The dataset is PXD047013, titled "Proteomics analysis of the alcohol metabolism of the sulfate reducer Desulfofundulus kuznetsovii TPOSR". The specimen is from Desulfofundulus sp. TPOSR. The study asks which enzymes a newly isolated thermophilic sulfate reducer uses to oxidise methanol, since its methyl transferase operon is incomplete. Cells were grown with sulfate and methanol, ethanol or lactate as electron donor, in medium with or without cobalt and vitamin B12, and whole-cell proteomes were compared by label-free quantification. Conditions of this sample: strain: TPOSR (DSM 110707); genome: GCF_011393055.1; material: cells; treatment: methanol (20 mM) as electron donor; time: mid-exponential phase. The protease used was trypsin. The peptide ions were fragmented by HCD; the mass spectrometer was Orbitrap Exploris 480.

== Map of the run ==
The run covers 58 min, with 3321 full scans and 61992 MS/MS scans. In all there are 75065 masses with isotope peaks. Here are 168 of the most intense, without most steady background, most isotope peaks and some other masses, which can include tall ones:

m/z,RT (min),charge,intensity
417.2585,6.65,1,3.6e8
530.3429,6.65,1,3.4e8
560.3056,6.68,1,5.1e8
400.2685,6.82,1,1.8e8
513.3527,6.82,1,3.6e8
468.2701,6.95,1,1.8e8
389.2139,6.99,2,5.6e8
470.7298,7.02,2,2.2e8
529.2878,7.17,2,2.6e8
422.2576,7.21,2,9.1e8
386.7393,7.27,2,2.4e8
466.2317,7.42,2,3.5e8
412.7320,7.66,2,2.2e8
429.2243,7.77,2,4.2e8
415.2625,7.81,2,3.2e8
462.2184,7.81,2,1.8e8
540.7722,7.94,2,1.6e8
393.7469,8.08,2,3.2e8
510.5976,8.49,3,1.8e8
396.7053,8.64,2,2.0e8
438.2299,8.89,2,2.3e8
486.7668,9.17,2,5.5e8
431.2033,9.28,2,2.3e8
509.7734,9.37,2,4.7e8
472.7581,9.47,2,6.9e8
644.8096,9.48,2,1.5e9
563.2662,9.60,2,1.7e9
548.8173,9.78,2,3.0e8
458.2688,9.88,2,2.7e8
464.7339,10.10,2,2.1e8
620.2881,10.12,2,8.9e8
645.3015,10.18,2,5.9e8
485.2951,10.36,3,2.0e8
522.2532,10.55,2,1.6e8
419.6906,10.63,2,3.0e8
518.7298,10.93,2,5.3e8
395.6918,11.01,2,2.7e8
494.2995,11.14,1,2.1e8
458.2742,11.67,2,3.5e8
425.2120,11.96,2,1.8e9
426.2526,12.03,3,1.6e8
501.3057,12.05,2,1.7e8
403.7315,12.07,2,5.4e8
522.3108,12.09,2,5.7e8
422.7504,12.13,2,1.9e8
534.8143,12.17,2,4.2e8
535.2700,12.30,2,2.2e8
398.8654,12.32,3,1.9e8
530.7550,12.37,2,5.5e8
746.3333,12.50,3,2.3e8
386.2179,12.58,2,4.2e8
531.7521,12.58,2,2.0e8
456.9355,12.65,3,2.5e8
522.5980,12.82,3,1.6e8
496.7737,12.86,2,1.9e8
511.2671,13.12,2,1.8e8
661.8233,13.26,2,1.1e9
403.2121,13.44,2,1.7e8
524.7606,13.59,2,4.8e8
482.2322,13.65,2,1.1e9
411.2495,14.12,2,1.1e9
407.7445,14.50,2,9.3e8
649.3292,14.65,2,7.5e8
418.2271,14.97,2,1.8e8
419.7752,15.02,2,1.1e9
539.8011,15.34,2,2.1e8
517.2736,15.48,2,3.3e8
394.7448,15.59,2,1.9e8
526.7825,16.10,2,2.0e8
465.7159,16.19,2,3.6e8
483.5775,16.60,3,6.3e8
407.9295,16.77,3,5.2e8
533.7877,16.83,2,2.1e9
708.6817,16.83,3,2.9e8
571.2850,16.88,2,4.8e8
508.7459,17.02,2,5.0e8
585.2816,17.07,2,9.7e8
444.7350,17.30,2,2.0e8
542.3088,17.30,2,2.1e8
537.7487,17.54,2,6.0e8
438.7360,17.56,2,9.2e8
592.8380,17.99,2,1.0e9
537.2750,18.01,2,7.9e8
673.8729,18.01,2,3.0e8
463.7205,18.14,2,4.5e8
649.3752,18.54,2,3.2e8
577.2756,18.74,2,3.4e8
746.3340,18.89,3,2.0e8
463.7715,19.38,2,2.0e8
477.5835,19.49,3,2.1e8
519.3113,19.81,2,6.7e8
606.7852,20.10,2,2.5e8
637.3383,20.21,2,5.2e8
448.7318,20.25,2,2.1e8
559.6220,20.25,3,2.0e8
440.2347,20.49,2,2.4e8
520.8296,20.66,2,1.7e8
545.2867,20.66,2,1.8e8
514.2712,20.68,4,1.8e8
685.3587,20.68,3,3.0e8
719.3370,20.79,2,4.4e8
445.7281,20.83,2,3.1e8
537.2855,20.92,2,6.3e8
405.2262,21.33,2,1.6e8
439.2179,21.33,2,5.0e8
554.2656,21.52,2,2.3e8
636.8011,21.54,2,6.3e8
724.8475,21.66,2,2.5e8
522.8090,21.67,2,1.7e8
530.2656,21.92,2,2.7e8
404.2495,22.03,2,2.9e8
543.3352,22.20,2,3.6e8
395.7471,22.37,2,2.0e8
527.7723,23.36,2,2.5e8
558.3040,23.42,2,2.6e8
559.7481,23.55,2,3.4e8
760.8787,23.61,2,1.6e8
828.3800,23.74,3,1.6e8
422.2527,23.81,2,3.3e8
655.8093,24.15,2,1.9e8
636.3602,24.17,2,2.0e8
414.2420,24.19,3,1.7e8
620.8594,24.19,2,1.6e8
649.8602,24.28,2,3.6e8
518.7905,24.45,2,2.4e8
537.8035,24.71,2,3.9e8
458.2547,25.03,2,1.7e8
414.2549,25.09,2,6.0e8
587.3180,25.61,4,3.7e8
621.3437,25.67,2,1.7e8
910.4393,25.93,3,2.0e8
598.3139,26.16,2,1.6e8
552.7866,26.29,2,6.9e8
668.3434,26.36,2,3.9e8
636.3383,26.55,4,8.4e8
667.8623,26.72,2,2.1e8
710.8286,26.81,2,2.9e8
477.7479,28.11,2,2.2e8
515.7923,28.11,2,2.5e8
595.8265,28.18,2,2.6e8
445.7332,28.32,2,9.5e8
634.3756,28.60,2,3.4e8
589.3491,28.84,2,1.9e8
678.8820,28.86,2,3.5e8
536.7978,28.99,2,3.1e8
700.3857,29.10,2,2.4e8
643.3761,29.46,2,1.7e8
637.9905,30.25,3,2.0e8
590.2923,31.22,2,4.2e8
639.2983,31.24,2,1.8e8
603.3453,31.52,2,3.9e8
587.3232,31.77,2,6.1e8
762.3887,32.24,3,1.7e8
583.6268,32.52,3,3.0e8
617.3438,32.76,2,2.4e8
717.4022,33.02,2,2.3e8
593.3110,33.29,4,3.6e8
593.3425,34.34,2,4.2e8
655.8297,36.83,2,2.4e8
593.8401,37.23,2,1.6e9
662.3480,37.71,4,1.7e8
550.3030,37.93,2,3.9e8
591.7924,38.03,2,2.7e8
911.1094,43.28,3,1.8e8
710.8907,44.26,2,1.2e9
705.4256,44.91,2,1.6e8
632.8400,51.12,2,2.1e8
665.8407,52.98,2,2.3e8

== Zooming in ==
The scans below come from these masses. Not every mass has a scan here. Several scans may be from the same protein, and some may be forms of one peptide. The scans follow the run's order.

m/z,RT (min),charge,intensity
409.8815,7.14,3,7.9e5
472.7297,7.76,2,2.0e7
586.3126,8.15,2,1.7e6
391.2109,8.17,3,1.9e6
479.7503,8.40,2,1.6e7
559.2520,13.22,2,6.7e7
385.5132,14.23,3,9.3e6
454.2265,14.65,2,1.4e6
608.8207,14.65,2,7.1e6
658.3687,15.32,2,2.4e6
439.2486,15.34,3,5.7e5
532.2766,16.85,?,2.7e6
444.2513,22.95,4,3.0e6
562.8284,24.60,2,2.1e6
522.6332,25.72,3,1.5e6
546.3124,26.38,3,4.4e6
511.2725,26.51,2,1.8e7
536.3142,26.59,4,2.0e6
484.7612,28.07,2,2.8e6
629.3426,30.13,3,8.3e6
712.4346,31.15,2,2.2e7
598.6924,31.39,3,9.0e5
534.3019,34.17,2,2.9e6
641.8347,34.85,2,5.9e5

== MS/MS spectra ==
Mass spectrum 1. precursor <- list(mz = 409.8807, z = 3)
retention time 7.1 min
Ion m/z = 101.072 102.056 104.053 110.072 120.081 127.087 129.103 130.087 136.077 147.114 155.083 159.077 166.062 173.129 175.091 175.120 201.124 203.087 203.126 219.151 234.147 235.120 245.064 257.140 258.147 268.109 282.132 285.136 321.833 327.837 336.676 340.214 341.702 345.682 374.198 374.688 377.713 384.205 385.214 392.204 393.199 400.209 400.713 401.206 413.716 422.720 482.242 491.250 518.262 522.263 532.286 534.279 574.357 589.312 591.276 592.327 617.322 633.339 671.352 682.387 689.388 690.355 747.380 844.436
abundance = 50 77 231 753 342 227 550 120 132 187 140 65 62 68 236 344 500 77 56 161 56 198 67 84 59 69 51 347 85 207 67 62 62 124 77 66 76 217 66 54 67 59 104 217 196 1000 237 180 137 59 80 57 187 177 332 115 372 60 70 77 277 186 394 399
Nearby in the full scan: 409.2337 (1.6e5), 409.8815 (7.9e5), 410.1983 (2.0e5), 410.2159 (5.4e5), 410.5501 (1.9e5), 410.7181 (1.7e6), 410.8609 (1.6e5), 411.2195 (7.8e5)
Interpreted peaks:
* 175.120 = y1 +R
* 532.286 = y5
* 589.312 = y6 +G
* 690.355 = y7 +T
* 345.682 = y7^2+
* 747.380 = y8 +G
* 374.198 = y8^2+
* 844.436 = y9 +P
* 422.720 = y9^2+
* 491.250 = y10^2+ +H
* 327.837 = y10^3+
* 384.205 = b3 +VFH
* 336.676 = y7-H2O^2+
* 413.716 = y9-H2O^2+
* 482.242 = y10-H2O^2+
* 518.262 = b11-H2O^2+
* 219.151 = a2
* 127.087 = PG-CO internal
* 155.083 = PG internal
* 159.077 = GT internal
* 235.120 = HP internal
* 257.140 = FH-CO internal
* 285.136 = FH internal
* 110.072 = H immonium
* 120.081 = F immonium
Candidate sequences:
  VFHPGTGGGKDR 0.99
From: Deoxyribonuclease-4 (SAMN02745219_03045, A0A1M6L4C7, Desulfofundulus thermosubterraneus)

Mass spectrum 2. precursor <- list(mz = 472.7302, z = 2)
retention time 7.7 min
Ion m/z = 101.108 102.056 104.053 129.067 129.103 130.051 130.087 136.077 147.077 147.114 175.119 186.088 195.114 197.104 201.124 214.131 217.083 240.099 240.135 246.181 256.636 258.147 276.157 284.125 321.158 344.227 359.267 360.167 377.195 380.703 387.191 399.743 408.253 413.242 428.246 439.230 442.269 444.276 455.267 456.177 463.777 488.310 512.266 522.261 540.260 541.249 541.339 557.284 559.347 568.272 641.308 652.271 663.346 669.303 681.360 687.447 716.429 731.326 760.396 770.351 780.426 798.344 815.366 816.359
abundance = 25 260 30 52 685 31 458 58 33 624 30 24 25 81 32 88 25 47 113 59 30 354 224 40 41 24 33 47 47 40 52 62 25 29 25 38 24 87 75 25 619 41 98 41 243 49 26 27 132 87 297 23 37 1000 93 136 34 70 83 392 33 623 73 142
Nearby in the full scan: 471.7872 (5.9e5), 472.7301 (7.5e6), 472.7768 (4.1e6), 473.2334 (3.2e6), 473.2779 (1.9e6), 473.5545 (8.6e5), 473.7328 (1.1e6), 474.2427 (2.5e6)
Interpreted peaks:
* 147.114 = y1 +K
* 276.157 = y2 +E
* 731.326 = y5 +YYE
* 214.131 = b2 +GR
* 377.195 = b3 +Y
* 540.260 = b4 +Y
* 669.303 = b5 +E
* 798.344 = b6 +E
* 129.103 = y1-H2O
* 130.087 = y1-NH3
* 258.147 = y2-H2O
* 387.191 = y3-H2O
* 197.104 = b2-NH3
* 360.167 = b3-NH3
* 652.271 = b5-NH3
* 512.266 = a4
* 641.308 = a5
* 770.351 = a6
* 456.177 = YYE internal
* 101.108 = K immonium
* 102.056 = E immonium
* 136.077 = Y immonium
Candidate sequences:
  GRYYEEK 0.98
From: Heat induced stress protein YflT (SAMN02745219_03046, A0A1M6L476, Desulfofundulus thermosubterraneus)
Likely interfering peptide: EQKAELVK (2+), giving y2 246.181, y3 359.267, y4 488.310, y5 559.347, y6 687.447

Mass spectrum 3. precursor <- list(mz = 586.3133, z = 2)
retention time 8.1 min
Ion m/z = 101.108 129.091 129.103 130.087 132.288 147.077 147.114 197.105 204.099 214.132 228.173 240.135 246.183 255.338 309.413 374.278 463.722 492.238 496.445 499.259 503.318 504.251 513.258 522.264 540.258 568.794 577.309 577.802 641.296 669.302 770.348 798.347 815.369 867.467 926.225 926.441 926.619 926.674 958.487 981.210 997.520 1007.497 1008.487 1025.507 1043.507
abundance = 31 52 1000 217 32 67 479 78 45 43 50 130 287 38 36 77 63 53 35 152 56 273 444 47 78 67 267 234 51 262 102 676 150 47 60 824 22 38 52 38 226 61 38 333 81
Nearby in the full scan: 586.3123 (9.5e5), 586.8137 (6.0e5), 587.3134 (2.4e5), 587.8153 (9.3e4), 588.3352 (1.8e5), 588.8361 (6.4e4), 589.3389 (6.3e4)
Compared with scan 2, this peptide measures about 227.17 Da heavier. The peaks in common include scan 2's b2, b4, b5, b6 and y1. Shifted by that mass: scan 2's y2 to 503.318 (y4 here), y5 to 958.487 (y7 here).
Interpreted peaks:
* 147.114 = y1 +K
* 246.183 = y2 +V
* 374.278 = y3 +K
* 503.318 = y4 +E
* 958.487 = y7 +YYE
* 214.132 = b2 +GR
* 540.258 = b4 +YY
* 669.302 = b5 +E
* 798.347 = b6 +E
* 926.441 = b7 +K
* 463.722 = b7^2+
* 1025.507 = b8 +V
* 513.258 = b8^2+
* 129.103 = y1-H2O
* 130.087 = y1-NH3
* 228.173 = y2-H2O
* 197.105 = b2-NH3
* 1007.497 = b8-H2O
* 1008.487 = b8-NH3
* 504.251 = b8-H2O^2+
* 770.348 = a6
* 997.520 = a8
* 577.309 = p-H2O^2+
* 577.802 = p-NH3^2+
* 101.108 = K immonium
Candidate sequences:
  GRYYEEKVK 0.99
From: Heat induced stress protein YflT (SAMN02745219_03046, A0A1M6L476, Desulfofundulus thermosubterraneus)

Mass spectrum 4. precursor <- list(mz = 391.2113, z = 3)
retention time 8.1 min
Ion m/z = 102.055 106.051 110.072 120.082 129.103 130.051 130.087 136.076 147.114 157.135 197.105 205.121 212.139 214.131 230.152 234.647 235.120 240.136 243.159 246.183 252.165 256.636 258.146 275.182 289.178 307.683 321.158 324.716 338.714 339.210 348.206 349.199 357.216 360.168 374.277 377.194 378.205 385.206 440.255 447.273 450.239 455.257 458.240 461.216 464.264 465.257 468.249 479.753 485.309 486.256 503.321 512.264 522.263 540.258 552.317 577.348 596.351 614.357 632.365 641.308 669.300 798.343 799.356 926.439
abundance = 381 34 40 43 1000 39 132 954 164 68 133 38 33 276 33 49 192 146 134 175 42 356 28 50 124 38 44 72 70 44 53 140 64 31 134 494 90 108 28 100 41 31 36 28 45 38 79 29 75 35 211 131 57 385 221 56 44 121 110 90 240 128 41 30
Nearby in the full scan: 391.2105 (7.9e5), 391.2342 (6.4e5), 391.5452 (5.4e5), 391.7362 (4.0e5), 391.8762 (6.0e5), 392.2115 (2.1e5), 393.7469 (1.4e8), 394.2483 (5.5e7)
The same neutral mass as scan 3, in a different charge state and at about the same time. Recurring here: scan 3's b4, b5, b6, b7, y1, y2, y3 and y4.
Interpreted peaks:
* 147.114 = y1 +K
* 246.183 = y2 +V
* 374.277 = y3 +K
* 503.321 = y4 +E
* 252.165 = y4^2+
* 632.365 = y5 +E
* 479.753 = y7^2+ +YY
* 214.131 = b2 +GR
* 377.194 = b3 +Y
* 540.258 = b4 +Y
* 669.300 = b5 +E
* 798.343 = b6 +E
* 926.439 = b7 +K
* 129.103 = y1-H2O
* 130.087 = y1-NH3
* 485.309 = y4-H2O
* 243.159 = y4-H2O^2+
* 614.357 = y5-H2O
* 307.683 = y5-H2O^2+
* 197.105 = b2-NH3
* 360.168 = b3-NH3
* 349.199 = a3
* 512.264 = a4
* 641.308 = a5
* 385.206 = p-H2O^3+
* 230.152 = EK-CO internal
* 240.136 = EK-H2O internal
* 258.146 = EK internal
* 357.216 = EKV internal
* 486.256 = EEKV internal
* 102.055 = E immonium
* 136.076 = Y immonium
Candidate sequences:
  GRYYEEKVK 0.99
From: Heat induced stress protein YflT (SAMN02745219_03046, A0A1M6L476, Desulfofundulus thermosubterraneus)

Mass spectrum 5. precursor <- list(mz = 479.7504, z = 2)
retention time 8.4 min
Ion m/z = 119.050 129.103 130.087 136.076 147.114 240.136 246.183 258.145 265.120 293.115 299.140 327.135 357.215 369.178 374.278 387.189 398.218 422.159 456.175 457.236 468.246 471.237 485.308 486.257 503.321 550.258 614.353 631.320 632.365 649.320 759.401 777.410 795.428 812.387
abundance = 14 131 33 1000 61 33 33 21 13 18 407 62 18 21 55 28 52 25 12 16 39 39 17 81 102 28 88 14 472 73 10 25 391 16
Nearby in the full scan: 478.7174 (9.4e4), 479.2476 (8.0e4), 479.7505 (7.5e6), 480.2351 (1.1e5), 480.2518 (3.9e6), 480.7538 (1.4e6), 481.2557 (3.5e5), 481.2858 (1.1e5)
Against scan 3, this peptide measures about 213.13 Da lighter. Shared peaks include that scan's y1, y2, y3 and y4. Moved by the same mass: scan 3's b4 to 327.135 (b2 here), b5 to 456.175 (b3 here), b8 to 812.387 (b6 here).
Interpreted peaks:
* 147.114 = y1 +K
* 246.183 = y2 +V
* 374.278 = y3 +K
* 503.321 = y4 +E
* 632.365 = y5 +E
* 795.428 = y6 +Y
* 398.218 = y6^2+
* 327.135 = b2 +YY
* 456.175 = b3 +E
* 812.387 = b6 +EKV
* 129.103 = y1-H2O
* 130.087 = y1-NH3
* 485.308 = y4-H2O
* 614.353 = y5-H2O
* 777.410 = y6-H2O
* 299.140 = a2
* 471.237 = p-NH3^2+
* 240.136 = EK-H2O internal
* 258.145 = EK internal
* 265.120 = YE-CO internal
* 293.115 = YE internal
* 357.215 = EKV internal
* 369.178 = EEK-H2O internal
* 387.189 = EEK internal
* 422.159 = YEE internal
* 486.257 = EEKV internal
* 136.076 = Y immonium
Candidate sequences:
  YYEEKVK 0.99
From: Heat induced stress protein YflT (SAMN02745219_03046, A0A1M6L476, Desulfofundulus thermosubterraneus)

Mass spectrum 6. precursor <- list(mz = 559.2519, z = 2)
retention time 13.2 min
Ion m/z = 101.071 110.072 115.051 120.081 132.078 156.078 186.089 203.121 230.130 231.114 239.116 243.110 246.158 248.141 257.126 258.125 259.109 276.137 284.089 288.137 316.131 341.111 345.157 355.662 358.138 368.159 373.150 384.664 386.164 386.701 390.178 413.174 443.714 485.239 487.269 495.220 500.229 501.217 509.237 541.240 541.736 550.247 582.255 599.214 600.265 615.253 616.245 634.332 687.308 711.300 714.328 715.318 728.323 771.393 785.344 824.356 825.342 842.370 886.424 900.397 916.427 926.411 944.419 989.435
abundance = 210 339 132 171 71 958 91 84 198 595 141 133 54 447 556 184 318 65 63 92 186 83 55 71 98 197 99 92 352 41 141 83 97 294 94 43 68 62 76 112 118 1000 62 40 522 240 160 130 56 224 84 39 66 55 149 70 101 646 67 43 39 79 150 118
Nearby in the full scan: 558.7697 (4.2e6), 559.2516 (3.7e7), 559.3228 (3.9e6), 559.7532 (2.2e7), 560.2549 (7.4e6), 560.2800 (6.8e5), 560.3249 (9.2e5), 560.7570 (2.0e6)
Interpreted peaks:
* 156.078 = y1 +H
* 257.126 = y2 +T
* 386.164 = y3 +E
* 485.239 = y4 +V
* 600.265 = y5 +D
* 728.323 = y6 +Q
* 785.344 = y7 +G
* 842.370 = y8 +G
* 989.435 = y9 +F
* 495.220 = y9^2+
* 276.137 = b2 +QF
* 390.178 = b4 +GG
* 239.116 = y2-H2O
* 368.159 = y3-H2O
* 582.255 = y5-H2O
* 711.300 = y6-NH3
* 355.662 = y6-H2O^2+
* 384.664 = y7-NH3^2+
* 824.356 = y8-H2O
* 825.342 = y8-NH3
* 413.174 = y8-NH3^2+
* 258.125 = b2-H2O
* 259.109 = b2-NH3
* 316.131 = b3-NH3
* 373.150 = b4-NH3
* 500.229 = b5-H2O
* 501.217 = b5-NH3
* 615.253 = b6-H2O
* 616.245 = b6-NH3
* 714.328 = b7-H2O
* 944.419 = b9-H2O
* 101.071 = a1
* 248.141 = a2
* 550.247 = p-H2O^2+
* 115.051 = GG internal
* 186.089 = GQ internal
* 243.110 = GGQ internal
* 358.138 = GGQD internal
* 110.072 = H immonium
* 120.081 = F immonium
Candidate sequences:
  QFGGQDVETH 0.99
From: Heat induced stress protein YflT (SAMN02745219_03046, A0A1M6L476, Desulfofundulus thermosubterraneus)

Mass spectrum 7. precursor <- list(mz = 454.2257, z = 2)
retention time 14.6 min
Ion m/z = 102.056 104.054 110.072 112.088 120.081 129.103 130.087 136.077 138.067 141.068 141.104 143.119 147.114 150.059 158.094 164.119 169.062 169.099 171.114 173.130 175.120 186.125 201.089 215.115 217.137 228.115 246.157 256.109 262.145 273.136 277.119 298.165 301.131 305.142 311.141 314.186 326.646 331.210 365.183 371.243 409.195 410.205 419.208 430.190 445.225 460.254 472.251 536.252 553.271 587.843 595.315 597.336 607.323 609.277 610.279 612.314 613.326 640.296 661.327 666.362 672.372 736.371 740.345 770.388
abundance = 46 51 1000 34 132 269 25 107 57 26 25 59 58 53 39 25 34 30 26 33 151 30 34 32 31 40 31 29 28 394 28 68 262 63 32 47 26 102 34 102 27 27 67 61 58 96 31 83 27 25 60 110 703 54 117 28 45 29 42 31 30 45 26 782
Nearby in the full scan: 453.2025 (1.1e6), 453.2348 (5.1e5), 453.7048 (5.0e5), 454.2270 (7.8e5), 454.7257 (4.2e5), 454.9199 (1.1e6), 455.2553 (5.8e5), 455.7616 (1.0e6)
Interpreted peaks:
* 175.120 = y1 +R
* 331.210 = y3 +VG
* 460.254 = y4 +E
* 607.323 = y5 +F
* 770.388 = y6 +Y
* 301.131 = b2 +HY
* 158.094 = y1-NH3
* 215.115 = y2-NH3
* 314.186 = y3-NH3
* 430.190 = b3-H2O
* 273.136 = a2
* 445.225 = p-H2O^2+
* 277.119 = FE internal
* 311.141 = YF internal
* 102.056 = E immonium
* 110.072 = H immonium
* 112.088 = R-NH3 immonium
* 120.081 = F immonium
* 136.077 = Y immonium
Candidate sequences:
  HYFEVGR 0.99
From: 3-isopropylmalate dehydratase large subunit (leuC, A0A1M6E590, Desulfofundulus thermosubterraneus)

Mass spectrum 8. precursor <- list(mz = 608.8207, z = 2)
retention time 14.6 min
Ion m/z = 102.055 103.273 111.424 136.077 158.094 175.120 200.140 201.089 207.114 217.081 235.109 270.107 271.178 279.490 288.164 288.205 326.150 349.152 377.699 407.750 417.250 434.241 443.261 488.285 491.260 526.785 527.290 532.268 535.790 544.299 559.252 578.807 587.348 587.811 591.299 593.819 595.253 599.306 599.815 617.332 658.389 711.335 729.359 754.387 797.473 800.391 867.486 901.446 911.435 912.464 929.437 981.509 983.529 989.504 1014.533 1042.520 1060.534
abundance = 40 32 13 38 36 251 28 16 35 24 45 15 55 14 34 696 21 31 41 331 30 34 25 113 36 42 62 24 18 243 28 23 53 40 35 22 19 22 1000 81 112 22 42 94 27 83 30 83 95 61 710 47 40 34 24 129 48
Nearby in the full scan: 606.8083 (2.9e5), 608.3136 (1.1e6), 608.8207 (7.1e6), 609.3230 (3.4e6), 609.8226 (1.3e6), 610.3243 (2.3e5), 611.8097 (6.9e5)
Interpreted peaks:
* 175.120 = y1 +R
* 288.205 = y2 +L
* 417.250 = y3 +E
* 488.285 = y4 +A
* 587.348 = y5 +V
* 658.389 = y6 +A
* 407.750 = y7^2+ +R
* 544.299 = y10^2+ +SAD
* 217.081 = b2 +ES
* 559.252 = b5 +ADR
* 729.359 = b7 +AV
* 800.391 = b8 +A
* 929.437 = b9 +E
* 1042.520 = b10 +L
* 158.094 = y1-NH3
* 271.178 = y2-NH3
* 797.473 = y7-NH3
* 983.529 = y9-NH3
* 535.790 = y10-NH3^2+
* 270.107 = b3-H2O
* 711.335 = b7-H2O
* 911.435 = b9-H2O
* 102.055 = a1
* 901.446 = a9
* 1014.533 = a10
* 599.815 = p-H2O^2+
* 201.089 = AE internal
Candidate sequences:
  ESADRAVAELR 0.99
From: Heat induced stress protein YflT (SAMN02745219_03046, A0A1M6L476, Desulfofundulus thermosubterraneus)

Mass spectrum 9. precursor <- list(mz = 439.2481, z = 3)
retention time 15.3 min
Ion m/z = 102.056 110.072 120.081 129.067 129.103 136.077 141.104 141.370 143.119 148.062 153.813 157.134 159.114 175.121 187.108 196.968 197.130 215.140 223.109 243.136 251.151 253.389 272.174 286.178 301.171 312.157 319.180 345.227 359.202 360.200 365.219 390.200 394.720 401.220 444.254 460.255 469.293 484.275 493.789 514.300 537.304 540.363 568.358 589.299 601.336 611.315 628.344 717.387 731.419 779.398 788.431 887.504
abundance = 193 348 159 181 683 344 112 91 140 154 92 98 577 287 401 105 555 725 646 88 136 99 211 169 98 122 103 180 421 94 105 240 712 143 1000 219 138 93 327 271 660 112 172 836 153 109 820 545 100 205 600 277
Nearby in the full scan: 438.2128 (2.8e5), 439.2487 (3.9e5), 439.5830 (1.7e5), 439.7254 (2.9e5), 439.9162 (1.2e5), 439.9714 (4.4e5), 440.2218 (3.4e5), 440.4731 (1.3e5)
Interpreted peaks:
* 175.121 = y1 +R
* 345.227 = y3 +VA
* 460.255 = y4 +D
* 589.299 = y5 +E
* 717.387 = y6 +K
* 359.202 = y6^2+
* 788.431 = y7 +A
* 394.720 = y7^2+
* 887.504 = y8 +V
* 444.254 = y8^2+
* 493.789 = y9^2+ +V
* 537.304 = y10^2+ +S
* 243.136 = b2 +EI
* 312.157 = b3-H2O
* 102.056 = a1
* 215.140 = a2
* 159.114 = SV-CO internal
* 187.108 = SV internal
* 286.178 = SVV internal
Candidate sequences:
  EISVVAKEDVAR 0.99
From: Heat induced stress protein YflT (SAMN02745219_03046, A0A1M6L476, Desulfofundulus thermosubterraneus)

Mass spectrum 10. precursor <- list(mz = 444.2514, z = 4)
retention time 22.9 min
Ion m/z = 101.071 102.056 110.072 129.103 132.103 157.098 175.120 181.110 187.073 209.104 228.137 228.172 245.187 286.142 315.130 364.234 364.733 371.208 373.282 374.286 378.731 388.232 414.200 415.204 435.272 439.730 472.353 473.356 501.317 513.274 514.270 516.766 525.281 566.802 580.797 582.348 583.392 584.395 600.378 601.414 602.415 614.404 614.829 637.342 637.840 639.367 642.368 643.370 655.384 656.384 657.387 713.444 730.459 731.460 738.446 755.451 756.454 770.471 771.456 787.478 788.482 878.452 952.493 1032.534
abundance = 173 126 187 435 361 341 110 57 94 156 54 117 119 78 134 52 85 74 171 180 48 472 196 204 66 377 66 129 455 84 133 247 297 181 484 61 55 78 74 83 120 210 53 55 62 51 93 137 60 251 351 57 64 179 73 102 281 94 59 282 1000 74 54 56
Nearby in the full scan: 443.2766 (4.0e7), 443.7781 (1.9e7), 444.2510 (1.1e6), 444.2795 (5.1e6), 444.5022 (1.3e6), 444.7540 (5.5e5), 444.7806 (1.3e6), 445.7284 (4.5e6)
Interpreted peaks:
* 175.120 = y1 +R
* 388.232 = y3 +NV
* 501.317 = y4 +I
* 614.404 = y5 +L
* 209.104 = b2 +HA
* 878.452 = b8
* 439.730 = b8^2+
* 1032.534 = b10 +PG
* 516.766 = b10^2+
* 580.797 = b11^2+ +Q
* 637.342 = b12^2+ +L
* 371.208 = y3-NH3
* 181.110 = a2
* 286.142 = GLD internal
* 101.071 = Q immonium
* 102.056 = E immonium
* 110.072 = H immonium
* 637.840 = b12^2+ M+1
Candidate sequences:
  HAGLDRVEPGQLINVR 0.90
From: 3-isopropylmalate dehydratase large subunit (leuC, A0A1M6E590, Desulfofundulus thermosubterraneus)

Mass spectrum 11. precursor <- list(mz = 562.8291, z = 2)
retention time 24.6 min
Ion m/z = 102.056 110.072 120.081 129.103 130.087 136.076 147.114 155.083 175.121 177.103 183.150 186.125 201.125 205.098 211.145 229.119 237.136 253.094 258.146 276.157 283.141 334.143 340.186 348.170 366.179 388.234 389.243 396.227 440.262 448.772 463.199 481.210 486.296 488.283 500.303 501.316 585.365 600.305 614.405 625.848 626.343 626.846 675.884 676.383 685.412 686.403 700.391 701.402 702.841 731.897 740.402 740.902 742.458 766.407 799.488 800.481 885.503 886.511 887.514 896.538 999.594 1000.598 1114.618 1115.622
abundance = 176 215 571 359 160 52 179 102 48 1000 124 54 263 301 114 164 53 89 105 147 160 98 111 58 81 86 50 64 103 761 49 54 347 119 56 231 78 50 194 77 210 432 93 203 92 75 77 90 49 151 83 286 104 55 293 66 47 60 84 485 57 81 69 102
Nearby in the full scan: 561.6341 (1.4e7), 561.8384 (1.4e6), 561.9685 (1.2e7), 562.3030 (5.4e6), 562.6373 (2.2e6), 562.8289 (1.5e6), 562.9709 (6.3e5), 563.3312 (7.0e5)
Compared with scan 10, this peptide measures about 649.33 Da lighter. The peaks in common include that scan's y1, y3, y4 and y5. Shifted by that mass: that scan's b8 to 229.119 (b2 here).
Interpreted peaks:
* 175.121 = y1 +R
* 388.234 = y3 +NV
* 501.316 = y4 +I
* 614.405 = y5 +L
* 742.458 = y6 +Q
* 799.488 = y7 +G
* 896.538 = y8 +P
* 448.772 = y8^2+
* 229.119 = b2 +VE
* 440.262 = y8-NH3^2+
* 201.125 = a2
* 283.141 = PGQ internal
* 396.227 = PGQL internal
* 102.056 = E immonium
Candidate sequences:
  VEPGQLINVR 0.99
From: 3-isopropylmalate dehydratase large subunit (leuC, A0A1M6E590, Desulfofundulus thermosubterraneus)

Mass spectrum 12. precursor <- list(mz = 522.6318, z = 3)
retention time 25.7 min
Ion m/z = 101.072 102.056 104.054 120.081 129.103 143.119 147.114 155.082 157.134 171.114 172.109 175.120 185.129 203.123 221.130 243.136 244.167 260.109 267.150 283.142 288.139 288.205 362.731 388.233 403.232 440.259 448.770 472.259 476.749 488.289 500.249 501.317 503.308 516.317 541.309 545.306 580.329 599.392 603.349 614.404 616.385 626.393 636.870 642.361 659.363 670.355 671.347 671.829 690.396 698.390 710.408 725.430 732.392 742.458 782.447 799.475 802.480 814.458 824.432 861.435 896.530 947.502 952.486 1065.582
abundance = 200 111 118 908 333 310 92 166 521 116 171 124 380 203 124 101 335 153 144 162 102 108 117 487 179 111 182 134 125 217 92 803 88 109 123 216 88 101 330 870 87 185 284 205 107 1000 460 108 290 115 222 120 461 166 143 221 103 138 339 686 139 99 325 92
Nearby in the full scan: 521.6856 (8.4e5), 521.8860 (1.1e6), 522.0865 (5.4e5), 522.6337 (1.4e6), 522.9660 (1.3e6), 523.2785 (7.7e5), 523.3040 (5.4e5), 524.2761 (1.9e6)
Relative to scan 10, the neutral mass is about 208.10 Da lighter. The peaks in common include scan 10's y1, y3, y4 and y5. Moved by the same mass, divided by the ion's charge: that scan's b8 to 670.355 (b6 here), b10 to 824.432 (b8 here), b11^2+ to 476.749 (b9^2+ here).
Interpreted peaks:
* 175.120 = y1 +R
* 388.233 = y3 +NV
* 501.317 = y4 +I
* 614.404 = y5 +L
* 742.458 = y6 +Q
* 799.475 = y7 +G
* 896.530 = y8 +P
* 448.770 = y8^2+
* 698.390 = y12^2+
* 171.114 = b2 +GL
* 541.309 = b5 +DRV
* 670.355 = b6 +E
* 824.432 = b8 +PG
* 952.486 = b9 +Q
* 476.749 = b9^2+
* 1065.582 = b10 +L
* 725.430 = y6-NH3
* 782.447 = y7-NH3
* 440.259 = y8-NH3^2+
* 143.119 = a2
* 642.361 = a6
* 283.142 = PGQ internal
* 500.249 = DRVE internal
* 101.072 = Q immonium
* 102.056 = E immonium
Candidate sequences:
  GLDRVEPGQLINVR 0.99
From: 3-isopropylmalate dehydratase large subunit (leuC, A0A1M6E590, Desulfofundulus thermosubterraneus)

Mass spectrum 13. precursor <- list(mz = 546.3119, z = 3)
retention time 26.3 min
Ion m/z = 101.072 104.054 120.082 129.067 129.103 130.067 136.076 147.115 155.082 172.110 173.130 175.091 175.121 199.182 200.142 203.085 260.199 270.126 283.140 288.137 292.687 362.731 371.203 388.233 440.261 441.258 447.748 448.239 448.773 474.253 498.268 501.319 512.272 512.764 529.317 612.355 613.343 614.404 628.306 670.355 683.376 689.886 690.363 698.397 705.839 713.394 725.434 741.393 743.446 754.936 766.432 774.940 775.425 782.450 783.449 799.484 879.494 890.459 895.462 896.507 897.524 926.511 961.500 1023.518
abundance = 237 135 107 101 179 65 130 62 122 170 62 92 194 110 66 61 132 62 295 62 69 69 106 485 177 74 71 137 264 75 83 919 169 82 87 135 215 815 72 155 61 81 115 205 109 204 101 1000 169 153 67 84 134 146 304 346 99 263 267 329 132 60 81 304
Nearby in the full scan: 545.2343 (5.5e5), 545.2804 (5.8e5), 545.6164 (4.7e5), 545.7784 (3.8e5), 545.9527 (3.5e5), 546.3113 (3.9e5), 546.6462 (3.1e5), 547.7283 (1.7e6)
Against scan 12, the neutral mass is about 71.04 Da heavier. The peaks in common include scan 12's y1, y3, y4, y5, y7, y8^2+ and y12^2+. Shifted by that mass, divided by the ion's charge: that scan's b5 to 612.355 (b6 here), b6 to 741.393 (b7 here), b8 to 895.462 (b9 here), b9^2+ to 512.272 (b10^2+ here).
Interpreted peaks:
* 175.121 = y1 +R
* 388.233 = y3 +NV
* 501.319 = y4 +I
* 614.404 = y5 +L
* 799.484 = y7 +GQ
* 448.773 = y8^2+ +P
* 698.397 = y12^2+
* 754.936 = y13^2+ +L
* 783.449 = y14^2+ +G
* 129.067 = b2 +AG
* 612.355 = b6
* 741.393 = b7 +E
* 371.203 = b7^2+
* 895.462 = b9 +PG
* 448.239 = b9^2+
* 512.272 = b10^2+ +Q
* 725.434 = y6-NH3
* 440.261 = y8-NH3^2+
* 689.886 = y12-NH3^2+
* 774.940 = y14-NH3^2+
* 101.072 = a2
* 155.082 = PG internal
* 283.140 = PGQ internal
Candidate sequences:
  AGLDRVEPGQLINVR 0.99
From: 3-isopropylmalate dehydratase large subunit (leuC, A0A1M6E590, Desulfofundulus thermosubterraneus)

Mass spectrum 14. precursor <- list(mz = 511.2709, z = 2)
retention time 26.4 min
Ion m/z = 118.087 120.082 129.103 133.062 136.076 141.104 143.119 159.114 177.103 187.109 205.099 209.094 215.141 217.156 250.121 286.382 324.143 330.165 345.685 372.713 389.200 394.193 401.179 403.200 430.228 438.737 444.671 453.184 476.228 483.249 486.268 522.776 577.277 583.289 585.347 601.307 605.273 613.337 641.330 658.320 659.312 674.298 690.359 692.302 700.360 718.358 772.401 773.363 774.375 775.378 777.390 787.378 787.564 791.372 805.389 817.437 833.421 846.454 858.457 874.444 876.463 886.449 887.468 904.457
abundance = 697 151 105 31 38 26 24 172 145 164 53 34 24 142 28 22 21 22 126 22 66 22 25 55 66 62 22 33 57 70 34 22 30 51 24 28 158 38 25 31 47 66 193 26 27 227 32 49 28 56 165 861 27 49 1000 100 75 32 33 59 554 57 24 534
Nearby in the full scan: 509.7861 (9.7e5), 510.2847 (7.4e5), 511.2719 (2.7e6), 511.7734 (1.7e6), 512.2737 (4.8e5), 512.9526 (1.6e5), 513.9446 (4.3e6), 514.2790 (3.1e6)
Interpreted peaks:
* 118.087 = y1 +V
* 217.156 = y2 +V
* 205.099 = b2 +GF
* 476.228 = b4 +DR
* 605.273 = b5 +E
* 718.358 = b6 +I
* 805.389 = b7 +S
* 403.200 = b7^2+
* 904.457 = b8 +V
* 787.378 = b7-H2O
* 394.193 = b7-H2O^2+
* 886.449 = b8-H2O
* 177.103 = a2
* 577.277 = a5
* 690.359 = a6
* 777.390 = a7
* 876.463 = a8
* 159.114 = SV-CO internal
* 187.109 = SV internal
* 330.165 = EIS internal
* 401.179 = DRE internal
* 486.268 = REIS internal
* 120.082 = F immonium
Candidate sequences:
  GFDREISVV 0.99
From: Heat induced stress protein YflT (SAMN02745219_03046, A0A1M6L476, Desulfofundulus thermosubterraneus)

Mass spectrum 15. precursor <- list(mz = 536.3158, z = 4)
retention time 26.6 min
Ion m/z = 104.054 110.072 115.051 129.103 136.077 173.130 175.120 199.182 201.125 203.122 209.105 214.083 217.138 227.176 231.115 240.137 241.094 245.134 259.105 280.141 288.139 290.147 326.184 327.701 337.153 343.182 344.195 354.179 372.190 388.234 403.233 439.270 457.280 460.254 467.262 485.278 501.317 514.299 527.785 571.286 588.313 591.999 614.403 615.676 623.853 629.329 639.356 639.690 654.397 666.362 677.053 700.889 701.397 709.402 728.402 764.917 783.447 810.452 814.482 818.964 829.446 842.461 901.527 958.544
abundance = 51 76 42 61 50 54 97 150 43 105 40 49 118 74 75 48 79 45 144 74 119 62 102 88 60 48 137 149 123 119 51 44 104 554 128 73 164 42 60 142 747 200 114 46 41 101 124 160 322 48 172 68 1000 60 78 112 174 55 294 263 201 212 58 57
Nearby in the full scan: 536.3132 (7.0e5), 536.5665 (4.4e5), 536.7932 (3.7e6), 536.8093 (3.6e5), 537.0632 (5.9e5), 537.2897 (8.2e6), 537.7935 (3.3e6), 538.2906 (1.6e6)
Against scan 10, the neutral mass is about 368.26 Da heavier. Shared peaks include scan 10's y1, y3, y4 and y5. Moved by the same mass, divided by the ion's charge: scan 10's b8^2+ to 623.853 (b12^2+ here), b10^2+ to 700.889 (b14^2+ here), b11^2+ to 764.917 (b15^2+ here).
Interpreted peaks:
* 175.120 = y1 +R
* 388.234 = y3 +NV
* 501.317 = y4 +I
* 614.403 = y5 +L
* 783.447 = y14^2+
* 818.964 = y15^2+ +A
* 591.999 = y16^3+ +H
* 615.676 = y17^3+ +A
* 639.356 = y18^3+ +A
* 677.053 = y19^3+ +L
* 227.176 = b2 +IL
* 623.853 = b12^2+
* 700.889 = b14^2+ +PG
* 764.917 = b15^2+ +Q
* 810.452 = y15-NH3^2+
* 199.182 = a2
* 280.141 = AAH internal
* 110.072 = H immonium
* 639.690 = y18^3+ M+1
Candidate sequences:
  ILAAHAGLDRVEPGQLINVR 0.90
From: 3-isopropylmalate dehydratase large subunit (leuC, A0A1M6E590, Desulfofundulus thermosubterraneus)

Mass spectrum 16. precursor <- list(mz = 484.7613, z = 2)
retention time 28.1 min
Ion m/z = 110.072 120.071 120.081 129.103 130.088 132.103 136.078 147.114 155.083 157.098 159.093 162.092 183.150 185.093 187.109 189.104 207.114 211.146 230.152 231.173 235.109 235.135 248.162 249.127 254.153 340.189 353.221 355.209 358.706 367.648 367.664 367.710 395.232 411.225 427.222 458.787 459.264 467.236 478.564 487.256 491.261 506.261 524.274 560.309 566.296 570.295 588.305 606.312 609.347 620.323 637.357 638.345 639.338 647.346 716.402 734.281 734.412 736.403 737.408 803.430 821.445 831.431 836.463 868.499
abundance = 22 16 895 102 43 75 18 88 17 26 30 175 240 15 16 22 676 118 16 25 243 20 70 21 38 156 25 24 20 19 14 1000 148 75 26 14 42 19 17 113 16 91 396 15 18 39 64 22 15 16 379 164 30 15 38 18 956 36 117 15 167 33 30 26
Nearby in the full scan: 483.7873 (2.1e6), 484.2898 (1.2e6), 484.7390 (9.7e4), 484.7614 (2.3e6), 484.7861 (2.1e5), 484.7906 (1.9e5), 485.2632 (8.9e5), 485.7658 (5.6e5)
Interpreted peaks:
* 147.114 = y1 +K
* 248.162 = y2 +T
* 395.232 = y3 +F
* 524.274 = y4 +E
* 637.357 = y5 +I
* 734.412 = y6 +P
* 367.710 = y6^2+
* 821.445 = y7 +S
* 411.225 = y7^2+
* 235.109 = b2 +FS
* 129.103 = y1-H2O
* 130.088 = y1-NH3
* 230.152 = y2-H2O
* 506.261 = y4-H2O
* 716.402 = y6-H2O
* 358.706 = y6-H2O^2+
* 803.430 = y7-H2O
* 207.114 = a2
* 157.098 = SP-CO internal
* 183.150 = PI-CO internal
* 185.093 = SP internal
* 211.146 = PI internal
* 340.189 = PIE internal
* 427.222 = SPIE internal
* 487.256 = PIEF internal
* 588.305 = PIEFT internal
* 120.081 = F immonium
Candidate sequences:
  FSPIEFTK 0.99
From: Deoxyribonuclease-4 (SAMN02745219_03045, A0A1M6L4C7, Desulfofundulus thermosubterraneus)

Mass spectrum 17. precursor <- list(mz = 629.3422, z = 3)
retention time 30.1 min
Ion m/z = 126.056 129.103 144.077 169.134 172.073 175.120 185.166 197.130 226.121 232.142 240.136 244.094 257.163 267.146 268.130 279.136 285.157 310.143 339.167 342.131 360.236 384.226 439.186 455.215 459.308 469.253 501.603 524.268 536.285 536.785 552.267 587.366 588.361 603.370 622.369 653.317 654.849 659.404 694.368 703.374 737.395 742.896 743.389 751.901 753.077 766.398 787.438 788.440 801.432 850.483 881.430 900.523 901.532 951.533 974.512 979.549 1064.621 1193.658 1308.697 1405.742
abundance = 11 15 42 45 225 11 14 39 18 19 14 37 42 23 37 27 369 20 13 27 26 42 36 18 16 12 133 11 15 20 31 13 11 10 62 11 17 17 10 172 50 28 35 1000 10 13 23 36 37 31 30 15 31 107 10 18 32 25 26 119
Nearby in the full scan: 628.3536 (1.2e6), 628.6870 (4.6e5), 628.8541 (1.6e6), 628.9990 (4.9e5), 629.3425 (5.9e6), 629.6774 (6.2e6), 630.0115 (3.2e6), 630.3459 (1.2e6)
Interpreted peaks:
* 175.120 = y1 +R
* 232.142 = y2 +G
* 360.236 = y3 +K
* 459.308 = y4 +V
* 622.369 = y5 +Y
* 737.395 = y6 +D
* 850.483 = y7 +L
* 951.533 = y8 +T
* 1064.621 = y9 +I
* 1193.658 = y10 +E
* 1308.697 = y11 +D
* 654.849 = y11^2+
* 1405.742 = y12 +P
* 703.374 = y12^2+
* 751.901 = y13^2+ +P
* 801.432 = y14^2+ +V
* 172.073 = b2 +NG
* 285.157 = b3 +I
* 384.226 = b4 +V
* 694.368 = y12-H2O^2+
* 742.896 = y13-H2O^2+
* 743.389 = y13-NH3^2+
* 267.146 = b3-H2O
* 268.130 = b3-NH3
* 144.077 = a2
* 257.163 = a3
* 169.134 = VP-CO internal
* 197.130 = VP internal
* 310.143 = PPD internal
* 342.131 = PDE internal
* 439.186 = PPDE internal
* 455.215 = PDEI internal
* 552.267 = PPDEI internal
* 653.317 = PPDEIT internal
Candidate sequences:
  NGIVPPDEITLDYVKGR 0.99
From: 3-isopropylmalate dehydratase large subunit (leuC, A0A1M6E590, Desulfofundulus thermosubterraneus)

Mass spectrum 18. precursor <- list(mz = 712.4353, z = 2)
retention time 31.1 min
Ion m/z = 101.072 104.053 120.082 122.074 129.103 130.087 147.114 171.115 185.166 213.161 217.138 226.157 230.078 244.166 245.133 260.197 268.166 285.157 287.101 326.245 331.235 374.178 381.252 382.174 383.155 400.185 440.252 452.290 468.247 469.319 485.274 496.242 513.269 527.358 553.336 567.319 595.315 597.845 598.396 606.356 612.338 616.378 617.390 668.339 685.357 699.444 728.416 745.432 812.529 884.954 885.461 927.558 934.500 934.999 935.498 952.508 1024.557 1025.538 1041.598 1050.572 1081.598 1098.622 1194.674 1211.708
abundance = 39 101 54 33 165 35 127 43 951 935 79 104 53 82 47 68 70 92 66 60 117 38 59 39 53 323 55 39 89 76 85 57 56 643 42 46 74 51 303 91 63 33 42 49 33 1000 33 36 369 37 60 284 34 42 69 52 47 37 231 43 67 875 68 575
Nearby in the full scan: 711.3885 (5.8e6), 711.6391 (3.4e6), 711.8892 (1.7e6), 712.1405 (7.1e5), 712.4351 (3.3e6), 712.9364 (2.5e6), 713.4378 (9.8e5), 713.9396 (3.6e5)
Interpreted peaks:
* 147.114 = y1 +K
* 260.197 = y2 +I
* 331.235 = y3 +A
* 527.358 = y5 +PV
* 598.396 = y6 +A
* 699.444 = y7 +T
* 812.529 = y8 +I
* 927.558 = y9 +D
* 1041.598 = y10 +N
* 1098.622 = y11 +G
* 1211.708 = y12 +L
* 606.356 = y12^2+
* 213.161 = b2 +LV
* 326.245 = b3 +L
* 612.338 = b6 +GND
* 129.103 = y1-H2O
* 130.087 = y1-NH3
* 1081.598 = y11-NH3
* 1194.674 = y12-NH3
* 597.845 = y12-NH3^2+
* 595.315 = b6-NH3
* 185.166 = a2
* 171.115 = LG internal
* 230.078 = ND internal
* 268.166 = APV internal
* 285.157 = LGN internal
* 287.101 = GND internal
* 381.252 = PVAI internal
* 400.185 = LGND internal
Candidate sequences:
  LVLGNDITAPVAIK 0.99
From: 3-isopropylmalate dehydratase large subunit (leuC, A0A1M6E590, Desulfofundulus thermosubterraneus)

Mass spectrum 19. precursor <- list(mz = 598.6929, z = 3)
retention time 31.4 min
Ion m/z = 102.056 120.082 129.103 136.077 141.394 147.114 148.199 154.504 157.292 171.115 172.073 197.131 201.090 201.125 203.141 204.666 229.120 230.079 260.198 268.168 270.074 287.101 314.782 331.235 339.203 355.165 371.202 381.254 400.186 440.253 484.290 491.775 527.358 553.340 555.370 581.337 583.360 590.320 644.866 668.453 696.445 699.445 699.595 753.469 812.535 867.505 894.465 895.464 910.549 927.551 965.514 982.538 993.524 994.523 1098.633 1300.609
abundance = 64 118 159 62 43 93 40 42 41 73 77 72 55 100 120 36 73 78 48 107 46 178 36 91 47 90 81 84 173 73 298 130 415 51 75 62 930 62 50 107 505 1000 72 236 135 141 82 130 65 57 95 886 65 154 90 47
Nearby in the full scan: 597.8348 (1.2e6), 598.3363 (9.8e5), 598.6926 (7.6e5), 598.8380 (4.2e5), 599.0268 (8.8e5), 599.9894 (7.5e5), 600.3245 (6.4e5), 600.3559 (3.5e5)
Against scan 18, the neutral mass is about 370.20 Da heavier. The peaks in common include scan 18's y1, y2, y3, y5, y7, y8, y9 and y11. Shifted by that mass: that scan's b2 to 583.360 (b5 here), b3 to 696.445 (b6 here), b6 to 982.538 (b9 here).
Interpreted peaks:
* 147.114 = y1 +K
* 260.198 = y2 +I
* 331.235 = y3 +A
* 527.358 = y5 +PV
* 699.445 = y7 +TA
* 812.535 = y8 +I
* 927.551 = y9 +D
* 1098.633 = y11 +GN
* 371.202 = b3 +RVD
* 484.290 = b4 +L
* 583.360 = b5 +V
* 696.445 = b6 +L
* 753.469 = b7 +G
* 867.505 = b8 +N
* 982.538 = b9 +D
* 491.775 = b9^2+
* 129.103 = y1-H2O
* 965.514 = b9-NH3
* 590.320 = b11-NH3^2+
* 668.453 = a6
* 171.115 = LG internal
* 172.073 = GN internal
* 197.131 = PV internal
* 201.125 = DL-CO internal
* 229.120 = DL internal
* 230.079 = ND internal
* 268.168 = APV internal
* 287.101 = GND internal
* 339.203 = APVA internal
* 381.254 = PVAI internal
* 400.186 = LGND internal
Candidate sequences:
  RVDLVLGNDITAPVAIK 0.99
From: 3-isopropylmalate dehydratase large subunit (leuC, A0A1M6E590, Desulfofundulus thermosubterraneus)

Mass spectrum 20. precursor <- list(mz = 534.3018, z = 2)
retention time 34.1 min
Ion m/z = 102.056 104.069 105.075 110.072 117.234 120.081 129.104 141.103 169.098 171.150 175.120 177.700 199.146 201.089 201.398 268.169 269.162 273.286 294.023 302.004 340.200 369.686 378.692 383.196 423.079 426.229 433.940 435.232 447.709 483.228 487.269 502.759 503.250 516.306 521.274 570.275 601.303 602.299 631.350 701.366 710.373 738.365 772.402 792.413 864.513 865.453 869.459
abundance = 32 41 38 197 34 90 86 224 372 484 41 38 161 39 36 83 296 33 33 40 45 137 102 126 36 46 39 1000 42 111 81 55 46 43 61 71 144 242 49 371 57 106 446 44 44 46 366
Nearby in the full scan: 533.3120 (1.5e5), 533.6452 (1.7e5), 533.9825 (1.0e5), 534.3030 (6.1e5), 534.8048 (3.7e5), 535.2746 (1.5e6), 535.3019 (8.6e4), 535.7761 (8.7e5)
Interpreted peaks:
* 269.162 = y2 +HL
* 340.200 = y3 +A
* 487.269 = y4 +F
* 602.299 = y5 +D
* 701.366 = y6 +V
* 772.402 = y7 +A
* 869.459 = y8 +P
* 435.232 = y8^2+
* 199.146 = b2 +VV
* 426.229 = y8-H2O^2+
* 171.150 = a2
* 141.103 = PA-CO internal
* 169.098 = PA internal
* 268.169 = VPA internal
* 383.196 = PAVD internal
* 601.303 = PAVDFA internal
* 110.072 = H immonium
* 120.081 = F immonium
Candidate sequences:
  VVPAVDFAHL 0.99
From: Deoxyribonuclease-4 (SAMN02745219_03045, A0A1M6L4C7, Desulfofundulus thermosubterraneus)

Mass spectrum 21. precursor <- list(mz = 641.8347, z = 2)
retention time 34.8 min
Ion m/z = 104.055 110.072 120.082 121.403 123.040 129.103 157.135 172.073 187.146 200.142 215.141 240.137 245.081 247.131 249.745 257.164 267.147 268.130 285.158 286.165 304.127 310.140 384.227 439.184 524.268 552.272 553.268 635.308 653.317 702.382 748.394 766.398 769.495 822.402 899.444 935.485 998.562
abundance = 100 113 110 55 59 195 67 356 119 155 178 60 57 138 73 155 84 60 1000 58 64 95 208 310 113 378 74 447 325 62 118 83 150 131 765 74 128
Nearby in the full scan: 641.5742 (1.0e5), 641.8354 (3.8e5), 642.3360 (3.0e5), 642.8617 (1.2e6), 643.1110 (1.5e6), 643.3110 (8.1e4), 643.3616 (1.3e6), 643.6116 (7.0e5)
Against scan 17, the neutral mass is about 603.35 Da lighter. Shared peaks include that scan's b2, b3 and b4. Shifted by that mass: scan 17's y7 to 247.131 (y2 here).
Interpreted peaks:
* 247.131 = y2 +LD
* 899.444 = y8
* 172.073 = b2 +NG
* 285.158 = b3 +I
* 384.227 = b4 +V
* 822.402 = b8
* 935.485 = b9 +I
* 267.147 = b3-H2O
* 268.130 = b3-NH3
* 257.164 = a3
* 187.146 = IT-CO internal
* 215.141 = IT internal
* 310.140 = PPD internal
* 439.184 = PPDE internal
* 552.272 = PPDEI internal
* 653.317 = PPDEIT internal
Candidate sequences:
  NGIVPPDEITLD 0.99
From: 3-isopropylmalate dehydratase large subunit (leuC, A0A1M6E590, Desulfofundulus thermosubterraneus)

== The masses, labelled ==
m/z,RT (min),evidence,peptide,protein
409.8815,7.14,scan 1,VFHPGTGGGKDR,Deoxyribonuclease-4 (A0A1M6L4C7)
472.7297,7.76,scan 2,GRYYEEK,Heat induced stress protein YflT (A0A1M6L476)
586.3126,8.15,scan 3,GRYYEEKVK,Heat induced stress protein YflT (A0A1M6L476)
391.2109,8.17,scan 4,GRYYEEKVK,Heat induced stress protein YflT (A0A1M6L476)
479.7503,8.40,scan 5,YYEEKVK,Heat induced stress protein YflT (A0A1M6L476)
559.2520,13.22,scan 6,QFGGQDVETH,Heat induced stress protein YflT (A0A1M6L476)
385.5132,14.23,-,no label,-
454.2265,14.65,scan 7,HYFEVGR,leuC
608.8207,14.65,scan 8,ESADRAVAELR,Heat induced stress protein YflT (A0A1M6L476)
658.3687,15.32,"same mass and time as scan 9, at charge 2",EISVVAKEDVAR,Heat induced stress protein YflT (A0A1M6L476)
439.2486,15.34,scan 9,EISVVAKEDVAR,Heat induced stress protein YflT (A0A1M6L476)
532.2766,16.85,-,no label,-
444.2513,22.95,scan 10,HAGLDRVEPGQLINVR,leuC
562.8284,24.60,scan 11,VEPGQLINVR,leuC
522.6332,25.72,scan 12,GLDRVEPGQLINVR,leuC
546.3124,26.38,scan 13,AGLDRVEPGQLINVR,leuC
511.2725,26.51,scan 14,GFDREISVV,Heat induced stress protein YflT (A0A1M6L476)
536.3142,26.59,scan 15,ILAAHAGLDRVEPGQLINVR,leuC
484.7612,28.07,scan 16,FSPIEFTK,Deoxyribonuclease-4 (A0A1M6L4C7)
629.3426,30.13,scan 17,NGIVPPDEITLDYVKGR,leuC
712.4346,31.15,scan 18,LVLGNDITAPVAIK,leuC
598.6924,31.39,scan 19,RVDLVLGNDITAPVAIK,leuC
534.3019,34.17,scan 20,VVPAVDFAHL,Deoxyribonuclease-4 (A0A1M6L4C7)
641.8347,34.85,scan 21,NGIVPPDEITLD,leuC

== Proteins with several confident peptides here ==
- Scans 1, 16 and 20: 3 peptides of Deoxyribonuclease-4 (SAMN02745219_03045, A0A1M6L4C7, Desulfofundulus thermosubterraneus). These scans cover residues 107-118, 173-182 and 219-226 of its 288 residues.
- Scans 2, 3, 4, 5, 6, 8, 9 and 14: 7 peptides of Heat induced stress protein YflT (SAMN02745219_03046, A0A1M6L476, Desulfofundulus thermosubterraneus). These scans cover residues 13-23, 26-41, 120-128 and 152-161 of its 161 residues.
- Scans 7, 10, 11, 12, 13, 15, 17, 18, 19 and 21: 10 peptides of 3-isopropylmalate dehydratase large subunit (leuC, A0A1M6E590, Desulfofundulus thermosubterraneus). These scans cover residues 9-44, 93-99 and 225-241 of its 420 residues.